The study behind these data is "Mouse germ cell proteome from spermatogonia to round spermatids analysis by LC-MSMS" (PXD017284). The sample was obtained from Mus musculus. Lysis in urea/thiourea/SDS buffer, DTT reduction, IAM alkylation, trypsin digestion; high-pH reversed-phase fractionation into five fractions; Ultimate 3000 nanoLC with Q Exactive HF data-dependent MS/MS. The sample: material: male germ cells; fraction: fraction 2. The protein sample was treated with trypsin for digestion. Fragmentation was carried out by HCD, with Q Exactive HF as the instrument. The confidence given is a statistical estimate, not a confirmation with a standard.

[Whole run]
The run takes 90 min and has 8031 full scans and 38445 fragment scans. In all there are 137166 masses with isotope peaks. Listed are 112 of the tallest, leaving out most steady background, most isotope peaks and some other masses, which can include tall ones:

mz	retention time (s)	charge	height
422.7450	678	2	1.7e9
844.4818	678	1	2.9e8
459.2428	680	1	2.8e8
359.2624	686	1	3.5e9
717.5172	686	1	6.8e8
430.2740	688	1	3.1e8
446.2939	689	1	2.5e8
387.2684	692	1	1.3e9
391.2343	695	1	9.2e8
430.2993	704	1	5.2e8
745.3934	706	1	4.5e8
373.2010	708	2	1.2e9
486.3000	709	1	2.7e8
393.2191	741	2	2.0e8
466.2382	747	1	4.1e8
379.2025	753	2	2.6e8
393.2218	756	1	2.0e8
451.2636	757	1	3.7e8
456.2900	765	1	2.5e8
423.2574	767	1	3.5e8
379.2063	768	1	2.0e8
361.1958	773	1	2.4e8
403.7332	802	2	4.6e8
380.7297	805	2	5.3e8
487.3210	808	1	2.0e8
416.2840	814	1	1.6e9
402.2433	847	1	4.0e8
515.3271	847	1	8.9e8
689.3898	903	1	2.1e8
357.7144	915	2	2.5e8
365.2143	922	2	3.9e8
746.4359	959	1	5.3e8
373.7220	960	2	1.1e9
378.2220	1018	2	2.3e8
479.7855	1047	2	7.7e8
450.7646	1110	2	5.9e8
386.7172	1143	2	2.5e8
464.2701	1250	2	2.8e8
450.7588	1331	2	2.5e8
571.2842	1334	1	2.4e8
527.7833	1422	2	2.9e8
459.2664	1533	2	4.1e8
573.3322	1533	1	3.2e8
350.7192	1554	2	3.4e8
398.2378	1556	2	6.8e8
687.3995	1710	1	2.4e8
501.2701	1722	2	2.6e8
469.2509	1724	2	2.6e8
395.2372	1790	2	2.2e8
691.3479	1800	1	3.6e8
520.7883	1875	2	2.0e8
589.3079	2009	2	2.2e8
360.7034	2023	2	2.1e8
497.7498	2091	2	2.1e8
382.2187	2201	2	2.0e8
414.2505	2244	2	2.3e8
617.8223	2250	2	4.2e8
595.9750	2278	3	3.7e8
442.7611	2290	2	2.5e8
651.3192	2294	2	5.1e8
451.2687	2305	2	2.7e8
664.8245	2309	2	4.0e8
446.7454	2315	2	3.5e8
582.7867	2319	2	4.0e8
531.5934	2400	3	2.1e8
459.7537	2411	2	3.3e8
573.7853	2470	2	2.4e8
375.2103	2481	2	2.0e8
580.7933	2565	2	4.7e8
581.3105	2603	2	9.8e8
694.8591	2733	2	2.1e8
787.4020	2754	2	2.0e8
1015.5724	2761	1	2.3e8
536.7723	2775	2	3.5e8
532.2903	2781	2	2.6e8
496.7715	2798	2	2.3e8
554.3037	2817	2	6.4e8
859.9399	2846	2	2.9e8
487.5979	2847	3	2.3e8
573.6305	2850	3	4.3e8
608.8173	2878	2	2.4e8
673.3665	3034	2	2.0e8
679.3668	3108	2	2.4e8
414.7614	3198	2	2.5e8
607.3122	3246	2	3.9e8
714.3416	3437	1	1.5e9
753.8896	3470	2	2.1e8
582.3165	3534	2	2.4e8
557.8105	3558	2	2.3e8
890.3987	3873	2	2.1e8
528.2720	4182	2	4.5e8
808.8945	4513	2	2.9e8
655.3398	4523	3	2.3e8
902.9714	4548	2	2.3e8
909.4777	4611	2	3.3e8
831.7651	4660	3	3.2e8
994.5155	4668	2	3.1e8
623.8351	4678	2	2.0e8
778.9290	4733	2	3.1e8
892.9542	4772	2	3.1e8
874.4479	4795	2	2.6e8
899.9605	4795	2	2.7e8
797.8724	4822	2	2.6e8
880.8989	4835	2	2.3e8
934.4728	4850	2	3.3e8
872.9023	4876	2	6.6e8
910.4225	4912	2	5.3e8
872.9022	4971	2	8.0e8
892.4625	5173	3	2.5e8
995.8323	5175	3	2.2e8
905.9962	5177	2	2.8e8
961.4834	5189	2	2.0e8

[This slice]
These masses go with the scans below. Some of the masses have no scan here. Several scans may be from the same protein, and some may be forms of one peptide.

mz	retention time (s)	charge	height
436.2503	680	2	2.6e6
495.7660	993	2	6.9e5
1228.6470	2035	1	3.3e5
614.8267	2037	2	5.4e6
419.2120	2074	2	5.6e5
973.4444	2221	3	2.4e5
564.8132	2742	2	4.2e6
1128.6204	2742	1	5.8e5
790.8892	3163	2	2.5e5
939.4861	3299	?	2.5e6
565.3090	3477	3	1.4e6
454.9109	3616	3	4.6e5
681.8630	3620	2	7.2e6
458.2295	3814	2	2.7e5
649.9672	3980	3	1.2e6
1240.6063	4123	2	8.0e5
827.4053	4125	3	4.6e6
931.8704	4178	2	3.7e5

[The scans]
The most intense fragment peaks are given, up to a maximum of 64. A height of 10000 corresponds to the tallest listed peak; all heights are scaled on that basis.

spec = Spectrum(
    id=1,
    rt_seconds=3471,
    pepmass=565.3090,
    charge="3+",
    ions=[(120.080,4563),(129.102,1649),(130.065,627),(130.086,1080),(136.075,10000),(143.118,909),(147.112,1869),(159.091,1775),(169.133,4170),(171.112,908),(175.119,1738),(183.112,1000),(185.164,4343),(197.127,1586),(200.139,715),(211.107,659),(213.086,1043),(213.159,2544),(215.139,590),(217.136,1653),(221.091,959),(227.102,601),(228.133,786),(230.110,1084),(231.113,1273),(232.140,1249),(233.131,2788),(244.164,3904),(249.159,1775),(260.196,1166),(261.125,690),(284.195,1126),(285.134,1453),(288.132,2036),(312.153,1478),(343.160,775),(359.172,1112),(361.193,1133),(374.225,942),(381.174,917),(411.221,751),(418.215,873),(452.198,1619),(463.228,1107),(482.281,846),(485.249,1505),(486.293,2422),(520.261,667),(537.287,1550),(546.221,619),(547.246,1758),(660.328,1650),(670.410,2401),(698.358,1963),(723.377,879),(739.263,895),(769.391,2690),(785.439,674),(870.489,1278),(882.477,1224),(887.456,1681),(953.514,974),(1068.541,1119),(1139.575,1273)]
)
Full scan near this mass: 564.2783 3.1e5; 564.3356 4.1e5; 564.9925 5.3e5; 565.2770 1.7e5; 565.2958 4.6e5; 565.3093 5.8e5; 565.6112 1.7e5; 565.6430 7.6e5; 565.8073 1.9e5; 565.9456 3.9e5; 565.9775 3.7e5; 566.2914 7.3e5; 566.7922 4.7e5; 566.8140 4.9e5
Ions assigned: y1 at 175.119 | a2 at 185.164 | b2 at 213.159 | y4-NH3 2+ at 233.131 | y4 at 482.281 | y6 at 698.358 | y7 at 769.391 | y8 at 882.477 | y9 at 953.514 | y10 at 1068.541 | y11 at 1139.575
Candidate: VLLTQADALASEGHLR
Probability correct: 99%

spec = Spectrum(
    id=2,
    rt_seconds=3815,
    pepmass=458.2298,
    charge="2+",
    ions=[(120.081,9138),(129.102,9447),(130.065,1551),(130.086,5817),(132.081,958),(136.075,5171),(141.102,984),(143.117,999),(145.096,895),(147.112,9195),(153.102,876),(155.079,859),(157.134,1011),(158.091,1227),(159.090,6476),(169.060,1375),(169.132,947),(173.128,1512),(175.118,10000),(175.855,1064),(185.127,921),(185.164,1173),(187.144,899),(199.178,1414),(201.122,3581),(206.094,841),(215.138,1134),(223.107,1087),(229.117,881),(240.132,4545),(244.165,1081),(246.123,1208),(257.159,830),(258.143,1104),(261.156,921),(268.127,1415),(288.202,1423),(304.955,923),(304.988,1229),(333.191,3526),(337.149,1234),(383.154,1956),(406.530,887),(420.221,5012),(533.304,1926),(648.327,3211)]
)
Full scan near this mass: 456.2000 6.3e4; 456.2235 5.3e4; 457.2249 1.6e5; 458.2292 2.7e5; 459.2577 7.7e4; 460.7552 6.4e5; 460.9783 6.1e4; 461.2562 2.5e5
Ions assigned: y1-H2O at 129.102 | y1-NH3 at 130.086 | y1 at 147.112 | Imm-W at 159.090 | b2 at 169.060 | a3 at 240.132 | b3 at 268.127 | y2 at 333.191 | b4 at 383.154 | y3 at 420.221 | y4 at 533.304 | y5 at 648.327
Candidate: [Gln->pyro-Glu]-QGVDLSWK
Probability correct: 99%

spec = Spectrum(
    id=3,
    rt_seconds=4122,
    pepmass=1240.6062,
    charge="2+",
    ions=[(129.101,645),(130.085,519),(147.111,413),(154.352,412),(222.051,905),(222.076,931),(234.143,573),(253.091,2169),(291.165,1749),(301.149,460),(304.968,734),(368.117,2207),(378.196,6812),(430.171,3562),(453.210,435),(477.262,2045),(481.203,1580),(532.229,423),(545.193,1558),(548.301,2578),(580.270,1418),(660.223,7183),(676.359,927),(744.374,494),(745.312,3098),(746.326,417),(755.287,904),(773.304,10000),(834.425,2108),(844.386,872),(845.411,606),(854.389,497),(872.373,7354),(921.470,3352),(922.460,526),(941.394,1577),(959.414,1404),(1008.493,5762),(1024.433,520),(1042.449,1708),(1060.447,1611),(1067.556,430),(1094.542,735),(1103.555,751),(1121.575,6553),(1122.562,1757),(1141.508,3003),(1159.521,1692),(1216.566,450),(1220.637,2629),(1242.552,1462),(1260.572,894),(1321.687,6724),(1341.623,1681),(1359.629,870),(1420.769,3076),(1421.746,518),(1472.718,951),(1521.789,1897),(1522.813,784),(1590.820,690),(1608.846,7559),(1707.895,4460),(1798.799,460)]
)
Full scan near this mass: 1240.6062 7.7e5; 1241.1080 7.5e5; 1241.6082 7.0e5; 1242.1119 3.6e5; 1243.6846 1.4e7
Ions assigned: y1-H2O at 129.101 | y1-NH3 at 130.085 | y1 at 147.111 | y2 at 234.143 | HD internal at 253.091 | y3 at 291.165 | TQA internal at 301.149 | HDD internal at 368.117 | y4 at 378.196 | b3 at 430.171 | y5 at 477.262 | HDDI internal at 481.203 | b4 at 545.193 | y6 at 548.301 | b5 at 660.223 | y7 at 676.359 | a6 at 745.312 | b6-H2O at 755.287 | b6 at 773.304 | y9 at 834.425 | b7 at 872.373 | y10 at 921.470 | b8-H2O at 941.394 | b8 at 959.414 | y11 at 1008.493 | b9-H2O at 1042.449 | b9 at 1060.447 | y22 2+ at 1094.542 | y12-H2O at 1103.555 | y12 at 1121.575 | b10-H2O at 1141.508 | b10 at 1159.521 | y13 at 1220.637 | b11-H2O at 1242.552 | b11 at 1260.572 | y14 at 1321.687 | b12-H2O at 1341.623 | b12 at 1359.629 | y15 at 1420.769 | b13 at 1472.718 | y16 at 1521.789 | y17-H2O at 1590.820 | y17 at 1608.846 | y18 at 1707.895
Candidate: YEHDDIVSTVTVLSSGTQAVSGSK
Probability correct: 99%

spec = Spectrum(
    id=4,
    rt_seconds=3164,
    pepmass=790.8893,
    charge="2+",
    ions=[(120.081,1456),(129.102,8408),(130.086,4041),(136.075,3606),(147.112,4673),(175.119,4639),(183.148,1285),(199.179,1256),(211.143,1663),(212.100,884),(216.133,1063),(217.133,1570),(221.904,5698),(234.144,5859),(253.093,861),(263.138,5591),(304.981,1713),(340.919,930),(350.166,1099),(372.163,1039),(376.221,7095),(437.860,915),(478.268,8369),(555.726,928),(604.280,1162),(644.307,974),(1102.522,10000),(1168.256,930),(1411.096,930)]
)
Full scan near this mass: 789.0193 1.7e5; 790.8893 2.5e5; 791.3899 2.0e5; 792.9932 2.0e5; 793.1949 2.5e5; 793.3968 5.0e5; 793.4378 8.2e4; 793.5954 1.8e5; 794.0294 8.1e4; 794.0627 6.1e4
Ions assigned: no ion series assigned
Candidate: unidentified

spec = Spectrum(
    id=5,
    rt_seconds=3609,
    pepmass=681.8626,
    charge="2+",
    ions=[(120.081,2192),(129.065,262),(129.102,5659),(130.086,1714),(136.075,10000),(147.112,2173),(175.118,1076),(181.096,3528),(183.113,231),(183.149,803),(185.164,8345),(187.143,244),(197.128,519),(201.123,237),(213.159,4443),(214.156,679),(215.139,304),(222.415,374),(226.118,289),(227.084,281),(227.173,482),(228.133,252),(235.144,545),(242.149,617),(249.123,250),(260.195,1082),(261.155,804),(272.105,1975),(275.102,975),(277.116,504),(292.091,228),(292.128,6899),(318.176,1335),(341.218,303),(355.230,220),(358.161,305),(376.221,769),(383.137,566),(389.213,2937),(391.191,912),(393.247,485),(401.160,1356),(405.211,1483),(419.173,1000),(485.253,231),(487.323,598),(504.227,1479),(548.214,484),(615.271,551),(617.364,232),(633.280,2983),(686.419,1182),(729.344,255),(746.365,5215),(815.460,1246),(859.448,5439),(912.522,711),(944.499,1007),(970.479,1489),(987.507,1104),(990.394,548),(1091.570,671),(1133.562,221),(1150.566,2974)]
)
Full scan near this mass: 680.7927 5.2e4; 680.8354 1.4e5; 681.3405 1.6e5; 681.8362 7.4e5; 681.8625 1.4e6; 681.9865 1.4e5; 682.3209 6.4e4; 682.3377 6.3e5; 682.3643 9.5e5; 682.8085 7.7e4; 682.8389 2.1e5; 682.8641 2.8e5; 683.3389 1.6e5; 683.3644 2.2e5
Ions assigned: AG internal at 129.065 | y1-H2O at 129.102 | y1-NH3 at 130.086 | Imm-Y at 136.075 | y1 at 147.112 | a2 at 185.164 | b2 at 213.159 | QI-CO internal at 214.156 | II internal at 227.173 | QI internal at 242.149 | y2 at 261.155 | YQ internal at 292.128 | y3 at 318.176 | QII internal at 355.230 | IED internal at 358.161 | b3 at 376.221 | y4 at 389.213 | YQI internal at 405.211 | y9-H2O 2+ at 485.253 | y6-H2O at 615.271 | b5 at 617.364 | y6 at 633.280 | y7-NH3 at 729.344 | y7 at 746.365 | y8 at 859.448 | y9-NH3 at 970.479 | y9 at 987.507 | y10 at 1150.566
Candidate: LVYQIIEDAGNK
Probability correct: 99%

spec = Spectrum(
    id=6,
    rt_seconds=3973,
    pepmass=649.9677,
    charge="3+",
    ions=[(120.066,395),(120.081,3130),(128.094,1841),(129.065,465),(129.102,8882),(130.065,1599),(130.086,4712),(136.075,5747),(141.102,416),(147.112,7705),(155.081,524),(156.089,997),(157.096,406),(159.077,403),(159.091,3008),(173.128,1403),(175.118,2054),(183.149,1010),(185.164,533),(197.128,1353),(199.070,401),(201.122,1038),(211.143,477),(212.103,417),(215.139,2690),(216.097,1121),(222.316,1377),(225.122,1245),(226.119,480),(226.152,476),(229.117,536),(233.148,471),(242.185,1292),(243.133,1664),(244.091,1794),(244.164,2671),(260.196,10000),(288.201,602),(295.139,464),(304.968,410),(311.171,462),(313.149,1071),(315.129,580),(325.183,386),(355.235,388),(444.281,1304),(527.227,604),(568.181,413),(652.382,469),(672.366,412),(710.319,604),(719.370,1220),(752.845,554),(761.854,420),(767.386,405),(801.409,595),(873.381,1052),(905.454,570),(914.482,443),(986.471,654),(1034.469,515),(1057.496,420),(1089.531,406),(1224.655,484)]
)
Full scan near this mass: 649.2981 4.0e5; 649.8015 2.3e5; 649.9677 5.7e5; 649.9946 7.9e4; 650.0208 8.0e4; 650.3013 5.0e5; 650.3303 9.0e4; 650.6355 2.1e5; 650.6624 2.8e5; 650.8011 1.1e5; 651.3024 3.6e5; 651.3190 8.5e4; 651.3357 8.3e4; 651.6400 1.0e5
Ions assigned: no ion series assigned
Candidate: unidentified
Part of the spectrum fits: KGFSEGLWEIENNPTVK (3+), giving y1 at 147.112 | y4 at 444.281 | y6 at 672.366 | b7 at 719.370 | y7 at 801.409 | b8 at 905.454

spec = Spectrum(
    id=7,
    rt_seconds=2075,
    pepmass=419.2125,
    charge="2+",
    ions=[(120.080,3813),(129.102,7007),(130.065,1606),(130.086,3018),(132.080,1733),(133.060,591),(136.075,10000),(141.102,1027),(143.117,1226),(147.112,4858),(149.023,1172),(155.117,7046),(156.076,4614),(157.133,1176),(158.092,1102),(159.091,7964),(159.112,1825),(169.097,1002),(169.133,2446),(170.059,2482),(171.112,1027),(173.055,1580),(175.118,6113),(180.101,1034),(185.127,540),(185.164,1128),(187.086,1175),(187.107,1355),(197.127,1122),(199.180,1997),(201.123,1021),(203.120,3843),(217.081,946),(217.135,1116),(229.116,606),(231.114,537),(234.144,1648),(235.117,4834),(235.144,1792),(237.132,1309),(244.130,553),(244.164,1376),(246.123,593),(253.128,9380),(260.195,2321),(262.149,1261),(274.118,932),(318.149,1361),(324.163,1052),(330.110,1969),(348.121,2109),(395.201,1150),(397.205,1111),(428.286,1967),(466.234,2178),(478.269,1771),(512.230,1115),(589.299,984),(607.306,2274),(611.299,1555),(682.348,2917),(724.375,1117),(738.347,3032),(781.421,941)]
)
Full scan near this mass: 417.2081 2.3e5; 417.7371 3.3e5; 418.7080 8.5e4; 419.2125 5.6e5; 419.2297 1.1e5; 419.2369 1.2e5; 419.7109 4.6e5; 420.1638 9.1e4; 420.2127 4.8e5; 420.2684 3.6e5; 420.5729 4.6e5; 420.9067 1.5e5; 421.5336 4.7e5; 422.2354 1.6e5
Ions assigned: y1-H2O at 129.102 | y1-NH3 at 130.086 | y1 at 147.112 | a2 at 203.120 | b2 at 231.114 | y2 at 260.195 | y4 at 478.269 | y5-H2O at 589.299 | y5 at 607.306 | y6 at 738.347
Candidate: VMESMLK
Probability correct: 99%

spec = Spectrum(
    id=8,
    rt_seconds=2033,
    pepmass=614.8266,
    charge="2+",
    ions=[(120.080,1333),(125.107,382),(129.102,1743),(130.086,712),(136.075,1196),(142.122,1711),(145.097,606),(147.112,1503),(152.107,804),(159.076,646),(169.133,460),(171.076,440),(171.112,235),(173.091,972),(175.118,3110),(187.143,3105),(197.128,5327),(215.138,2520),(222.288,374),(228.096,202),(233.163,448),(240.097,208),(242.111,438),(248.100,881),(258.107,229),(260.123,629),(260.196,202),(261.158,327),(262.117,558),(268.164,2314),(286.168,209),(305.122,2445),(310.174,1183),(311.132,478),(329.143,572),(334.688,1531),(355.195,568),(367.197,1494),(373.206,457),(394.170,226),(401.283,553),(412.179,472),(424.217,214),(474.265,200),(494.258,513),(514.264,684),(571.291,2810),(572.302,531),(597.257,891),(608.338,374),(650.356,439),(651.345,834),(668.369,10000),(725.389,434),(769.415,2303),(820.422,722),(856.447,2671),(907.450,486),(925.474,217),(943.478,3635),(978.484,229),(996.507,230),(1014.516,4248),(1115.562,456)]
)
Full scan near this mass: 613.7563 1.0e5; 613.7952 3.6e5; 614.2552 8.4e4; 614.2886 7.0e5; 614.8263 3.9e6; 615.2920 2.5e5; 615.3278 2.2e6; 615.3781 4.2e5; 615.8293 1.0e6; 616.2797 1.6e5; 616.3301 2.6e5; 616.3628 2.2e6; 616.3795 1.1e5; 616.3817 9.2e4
Ions assigned: TA-CO internal at 145.097 | AS internal at 159.076 | TA internal at 173.091 | y1 at 175.118 | a2 at 187.143 | b2-H2O at 197.128 | b2 at 215.138 | TAS-H2O internal at 242.111 | TAS internal at 260.123 | b3-H2O at 268.164 | y6 2+ at 334.688 | b4-H2O at 355.195 | TPPA internal at 367.197 | b4 at 373.206 | y4 at 474.265 | PPALD internal at 494.258 | y6-H2O at 650.356 | y6-NH3 at 651.345 | y6 at 668.369 | y7 at 769.415 | y8 at 856.447 | y9-H2O at 925.474 | y9 at 943.478 | y10-H2O at 996.507 | y10 at 1014.516 | y11 at 1115.562
Candidate: LTASSTPPALDR
Probability correct: 99%

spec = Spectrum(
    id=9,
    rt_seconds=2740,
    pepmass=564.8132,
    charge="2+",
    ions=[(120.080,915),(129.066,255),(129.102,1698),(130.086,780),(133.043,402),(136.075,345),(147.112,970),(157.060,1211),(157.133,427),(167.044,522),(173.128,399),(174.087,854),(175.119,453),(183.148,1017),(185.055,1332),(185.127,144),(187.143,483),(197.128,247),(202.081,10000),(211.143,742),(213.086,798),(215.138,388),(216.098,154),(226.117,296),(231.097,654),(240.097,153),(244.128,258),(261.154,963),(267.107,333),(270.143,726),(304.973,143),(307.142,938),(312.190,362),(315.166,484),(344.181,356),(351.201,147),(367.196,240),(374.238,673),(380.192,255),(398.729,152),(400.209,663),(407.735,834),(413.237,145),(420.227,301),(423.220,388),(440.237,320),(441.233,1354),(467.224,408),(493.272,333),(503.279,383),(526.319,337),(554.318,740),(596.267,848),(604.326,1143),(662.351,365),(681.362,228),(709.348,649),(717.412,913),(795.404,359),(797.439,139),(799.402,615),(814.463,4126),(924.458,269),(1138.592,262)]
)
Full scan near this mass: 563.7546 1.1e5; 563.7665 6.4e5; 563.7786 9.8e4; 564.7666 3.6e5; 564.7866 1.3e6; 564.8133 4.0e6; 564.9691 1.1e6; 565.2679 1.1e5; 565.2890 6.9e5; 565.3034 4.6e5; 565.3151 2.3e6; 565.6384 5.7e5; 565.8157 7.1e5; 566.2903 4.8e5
Ions assigned: y1-H2O at 129.102 | y1-NH3 at 130.086 | y1 at 147.112 | a2 at 174.087 | LP-CO internal at 183.148 | b2-NH3 at 185.055 | LT-CO internal at 187.143 | LT-H2O internal at 197.128 | b2 at 202.081 | LP internal at 211.143 | TE-H2O internal at 213.086 | LT internal at 215.138 | TE internal at 231.097 | y2-NH3 at 244.128 | y2 at 261.154 | PLT internal at 312.190 | b3 at 315.166 | LTE internal at 344.181 | y3 at 374.238 | y7-H2O 2+ at 398.729 | y7 2+ at 407.735 | PLTE internal at 441.233 | y4 at 503.279 | PLTEI internal at 554.318 | y5 at 604.326 | y6 at 717.412 | y7-NH3 at 797.439 | y7 at 814.463
Candidate: SNLPLTEINK
Probability correct: 99%

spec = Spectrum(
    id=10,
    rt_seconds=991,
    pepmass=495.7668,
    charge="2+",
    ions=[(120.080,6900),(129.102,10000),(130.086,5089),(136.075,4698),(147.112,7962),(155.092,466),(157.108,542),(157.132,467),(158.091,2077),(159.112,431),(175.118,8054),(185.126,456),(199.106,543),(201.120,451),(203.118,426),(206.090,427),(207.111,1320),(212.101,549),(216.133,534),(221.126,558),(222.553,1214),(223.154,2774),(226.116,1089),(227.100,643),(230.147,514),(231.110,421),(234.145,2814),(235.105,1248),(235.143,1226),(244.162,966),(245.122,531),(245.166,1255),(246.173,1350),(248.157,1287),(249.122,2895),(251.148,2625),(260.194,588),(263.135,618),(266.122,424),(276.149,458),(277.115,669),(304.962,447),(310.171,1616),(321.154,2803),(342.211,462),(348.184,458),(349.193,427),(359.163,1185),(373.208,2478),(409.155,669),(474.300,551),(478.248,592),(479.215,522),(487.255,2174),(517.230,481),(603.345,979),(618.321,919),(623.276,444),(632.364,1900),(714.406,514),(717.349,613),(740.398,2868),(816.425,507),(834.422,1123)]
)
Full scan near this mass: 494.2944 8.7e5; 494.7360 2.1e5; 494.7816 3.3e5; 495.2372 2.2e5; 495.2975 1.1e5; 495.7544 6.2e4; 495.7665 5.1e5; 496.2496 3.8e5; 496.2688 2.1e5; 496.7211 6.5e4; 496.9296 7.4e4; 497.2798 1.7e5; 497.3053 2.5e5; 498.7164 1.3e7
Ions assigned: y1-H2O at 157.108 | y1-NH3 at 158.091 | y1 at 175.118 | b3 at 359.163 | y4 at 474.300 | precursor-NH3 2+ at 487.255 | b5 at 517.230 | y6 at 632.364 | b7 at 717.349 | b8 at 816.425 | y8 at 834.422
Candidate: RSDSAISVR
Probability correct: 99%

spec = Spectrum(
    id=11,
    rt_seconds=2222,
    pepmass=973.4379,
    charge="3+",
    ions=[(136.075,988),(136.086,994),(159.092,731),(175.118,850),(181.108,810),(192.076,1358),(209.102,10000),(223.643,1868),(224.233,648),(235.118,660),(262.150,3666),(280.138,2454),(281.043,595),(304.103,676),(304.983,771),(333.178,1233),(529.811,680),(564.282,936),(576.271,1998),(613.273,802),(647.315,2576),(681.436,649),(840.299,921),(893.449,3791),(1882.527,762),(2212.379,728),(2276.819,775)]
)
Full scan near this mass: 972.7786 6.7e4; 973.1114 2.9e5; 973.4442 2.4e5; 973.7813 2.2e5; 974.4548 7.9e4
Ions assigned: y1 at 175.118 | a2 at 181.108 | b2 at 209.102 | PH internal at 235.118 | y2 at 262.150 | b3 at 280.138 | b6 at 564.282 | b7-H2O at 647.315
Candidate: AHAGQVTC[Carbamidomethyl]VAASPHKDSVFLSC[Carbamidomethyl]SEDSR at M+2
Probability correct: 70%
Close rivals: AHAGQ[Deamidated]VTC[Carbamidomethyl]VAASPHKDSVFLSC[Carbamidomethyl]SEDSR at M+1 (20%)
Either deamidation, or the instrument picked a heavier isotope.

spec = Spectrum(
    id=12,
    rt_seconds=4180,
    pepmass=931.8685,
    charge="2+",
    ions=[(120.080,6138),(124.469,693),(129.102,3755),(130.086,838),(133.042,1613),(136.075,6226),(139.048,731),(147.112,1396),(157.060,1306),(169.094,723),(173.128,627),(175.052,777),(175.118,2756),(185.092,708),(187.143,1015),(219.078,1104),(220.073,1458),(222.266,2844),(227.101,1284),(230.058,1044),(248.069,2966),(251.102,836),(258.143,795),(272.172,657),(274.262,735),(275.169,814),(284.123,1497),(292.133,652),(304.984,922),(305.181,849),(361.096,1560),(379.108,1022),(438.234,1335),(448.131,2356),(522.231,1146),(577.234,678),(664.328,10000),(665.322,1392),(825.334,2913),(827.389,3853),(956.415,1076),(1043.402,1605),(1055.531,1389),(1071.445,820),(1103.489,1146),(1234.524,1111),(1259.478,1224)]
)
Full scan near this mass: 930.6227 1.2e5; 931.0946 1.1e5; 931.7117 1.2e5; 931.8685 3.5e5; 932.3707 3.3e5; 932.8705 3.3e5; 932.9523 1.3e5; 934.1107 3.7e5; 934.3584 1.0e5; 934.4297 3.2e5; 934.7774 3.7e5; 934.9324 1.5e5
Ions assigned: Imm-F at 120.080 | y1-H2O at 129.102 | y1-NH3 at 130.086 | a1 at 133.042 | Imm-Y at 136.075 | y1 at 147.112 | SM internal at 219.078 | a2 at 220.073 | PE internal at 227.101 | b2-H2O at 230.058 | b2 at 248.069 | SY internal at 251.102 | y2-NH3 at 258.143 | y2 at 275.169 | b3-H2O at 361.096 | b3 at 379.108 | y3 at 438.234 | b4-H2O at 448.131 | y5 at 664.328 | y6 at 827.389 | y8 at 1103.489 | y9 at 1234.524
Candidate: C[Carbamidomethyl]SMSYMFEYPEYQK
Probability correct: 99%

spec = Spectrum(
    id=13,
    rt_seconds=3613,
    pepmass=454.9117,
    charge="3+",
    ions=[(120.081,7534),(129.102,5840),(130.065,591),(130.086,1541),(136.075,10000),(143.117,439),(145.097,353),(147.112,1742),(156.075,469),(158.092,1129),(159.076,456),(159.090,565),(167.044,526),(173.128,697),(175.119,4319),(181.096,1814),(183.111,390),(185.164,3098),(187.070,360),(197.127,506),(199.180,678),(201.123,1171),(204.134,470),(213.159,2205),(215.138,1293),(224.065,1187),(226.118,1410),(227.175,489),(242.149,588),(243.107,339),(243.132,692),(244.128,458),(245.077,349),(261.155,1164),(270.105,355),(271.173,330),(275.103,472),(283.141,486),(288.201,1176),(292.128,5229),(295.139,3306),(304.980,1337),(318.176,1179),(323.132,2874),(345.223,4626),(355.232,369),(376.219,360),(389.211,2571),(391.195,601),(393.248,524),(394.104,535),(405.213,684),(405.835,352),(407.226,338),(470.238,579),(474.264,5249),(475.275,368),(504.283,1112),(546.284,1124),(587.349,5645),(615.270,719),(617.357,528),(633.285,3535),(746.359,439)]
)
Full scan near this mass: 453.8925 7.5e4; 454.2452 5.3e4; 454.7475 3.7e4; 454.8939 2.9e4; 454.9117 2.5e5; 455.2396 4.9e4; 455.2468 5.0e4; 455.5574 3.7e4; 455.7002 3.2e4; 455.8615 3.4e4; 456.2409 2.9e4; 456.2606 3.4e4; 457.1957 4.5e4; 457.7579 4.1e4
Same neutral mass as scan 5, in a different charge state and at about the same time. Shared peaks include that scan's b3, b5, y1, y2, y3, y4, y6 and y7.
Ions assigned: y1-H2O at 129.102 | y1-NH3 at 130.086 | Imm-Y at 136.075 | y1 at 147.112 | a2 at 185.164 | b2 at 213.159 | AGN internal at 243.107 | y2-NH3 at 244.128 | y2 at 261.155 | y3 at 318.176 | QII internal at 355.232 | b3 at 376.219 | y4 at 389.211 | VYQ internal at 391.195 | YQI internal at 405.213 | b4 at 504.283 | y6-H2O at 615.270 | b5 at 617.357 | y6 at 633.285 | y7 at 746.359
Candidate: LVYQIIEDAGNK
Probability correct: 99%

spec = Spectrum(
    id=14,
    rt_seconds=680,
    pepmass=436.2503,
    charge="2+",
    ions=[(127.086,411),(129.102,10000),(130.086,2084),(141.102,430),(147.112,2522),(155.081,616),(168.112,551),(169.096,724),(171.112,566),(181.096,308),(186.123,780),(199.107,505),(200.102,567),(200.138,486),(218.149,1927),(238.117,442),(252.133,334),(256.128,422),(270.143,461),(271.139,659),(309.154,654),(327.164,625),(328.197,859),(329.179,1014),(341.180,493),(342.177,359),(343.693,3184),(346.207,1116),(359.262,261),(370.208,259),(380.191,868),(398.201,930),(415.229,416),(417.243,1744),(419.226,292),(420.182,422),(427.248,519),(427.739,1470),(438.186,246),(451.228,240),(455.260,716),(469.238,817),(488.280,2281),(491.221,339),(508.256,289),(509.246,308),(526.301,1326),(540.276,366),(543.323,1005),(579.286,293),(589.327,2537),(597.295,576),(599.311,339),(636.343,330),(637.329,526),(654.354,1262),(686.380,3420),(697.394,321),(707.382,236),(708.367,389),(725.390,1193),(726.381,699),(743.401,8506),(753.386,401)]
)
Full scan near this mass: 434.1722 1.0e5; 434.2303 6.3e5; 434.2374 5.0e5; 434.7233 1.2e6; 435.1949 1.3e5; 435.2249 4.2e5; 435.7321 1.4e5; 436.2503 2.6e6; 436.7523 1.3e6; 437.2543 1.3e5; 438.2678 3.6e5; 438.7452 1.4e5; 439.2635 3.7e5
Ions assigned: GP-CO internal at 127.086 | y1-H2O at 129.102 | y1-NH3 at 130.086 | y1 at 147.112 | GP internal at 155.081 | b2-H2O at 168.112 | b2-NH3 at 169.096 | PT-CO internal at 171.112 | PT-H2O internal at 181.096 | b2 at 186.123 | PT internal at 199.107 | AQ internal at 200.102 | y2-H2O at 200.138 | y2 at 218.149 | GPT-H2O internal at 238.117 | PTA-H2O internal at 252.133 | GPT internal at 256.128 | PTA internal at 270.143 | AAQ internal at 271.139 | GPTA internal at 327.164 | y3-H2O at 328.197 | y3-NH3 at 329.179 | PTAA internal at 341.180 | AAQA internal at 342.177 | y7 2+ at 343.693 | y3 at 346.207 | y4 at 417.243 | precursor-H2O 2+ at 427.248 | precursor-NH3 2+ at 427.739 | b5 at 455.260 | PTAAQ internal at 469.238 | y5 at 488.280 | b6 at 526.301 | PTAAQA internal at 540.276 | y6 at 589.327 | b7-H2O at 636.343 | b7-NH3 at 637.329 | b7 at 654.354 | y7 at 686.380 | a8 at 697.394 | b8-H2O at 707.382 | b8-NH3 at 708.367 | b8 at 725.390 | y8-NH3 at 726.381 | y8 at 743.401
Candidate: KGPTAAQAK
Probability correct: 99%

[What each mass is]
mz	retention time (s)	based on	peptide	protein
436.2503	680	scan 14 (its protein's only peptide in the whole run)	KGPTAAQAK	Edf1 (rests on one peptide)
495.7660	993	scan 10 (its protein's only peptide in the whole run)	RSDSAISVR	Traf7 (rests on one peptide)
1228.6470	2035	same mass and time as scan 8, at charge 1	LTASSTPPALDR	Xpo4
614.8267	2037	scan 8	LTASSTPPALDR	Xpo4
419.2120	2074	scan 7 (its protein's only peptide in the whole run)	VMESMLK	Rb1 (rests on one peptide)
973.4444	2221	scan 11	AHAGQVTC[Carbamidomethyl]VAASPHKDSVFLSC[Carbamidomethyl]SEDSR at M+2 (uncertain)	Wdr77
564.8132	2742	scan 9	SNLPLTEINK	Polr3f
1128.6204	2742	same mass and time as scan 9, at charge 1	SNLPLTEINK	Polr3f
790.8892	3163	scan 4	no label	-
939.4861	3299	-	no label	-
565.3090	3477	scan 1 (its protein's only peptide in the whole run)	VLLTQADALASEGHLR	Lonrf3 (rests on one peptide)
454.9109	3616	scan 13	LVYQIIEDAGNK	Polr3f
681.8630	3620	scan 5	LVYQIIEDAGNK	Polr3f
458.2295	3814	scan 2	[Gln->pyro-Glu]-QGVDLSWK	Pgap1
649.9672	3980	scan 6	no label	-
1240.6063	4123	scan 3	YEHDDIVSTVTVLSSGTQAVSGSK	Wdr77
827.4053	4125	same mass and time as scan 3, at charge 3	YEHDDIVSTVTVLSSGTQAVSGSK	Wdr77
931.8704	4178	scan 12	C[Carbamidomethyl]SMSYMFEYPEYQK	Pgap1

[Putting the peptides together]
- Scans 2 and 12: 2 peptides of GPI inositol-deacylase (Pgap1, Q3UUQ7). These scans cover residues 37-50 and 409-416 of its 922 residues.
- Scans 3 and 11: 2 peptides of Methylosome protein WDR77 (Wdr77, Q99J09). These scans cover residues 122-145 and 165-191 of its 342 residues.
- Scans 5, 9 and 13: 2 peptides of DNA-directed RNA polymerase III subunit RPC6 (Polr3f, Q921X6). These scans cover residues 94-105 and 116-125 of its 316 residues.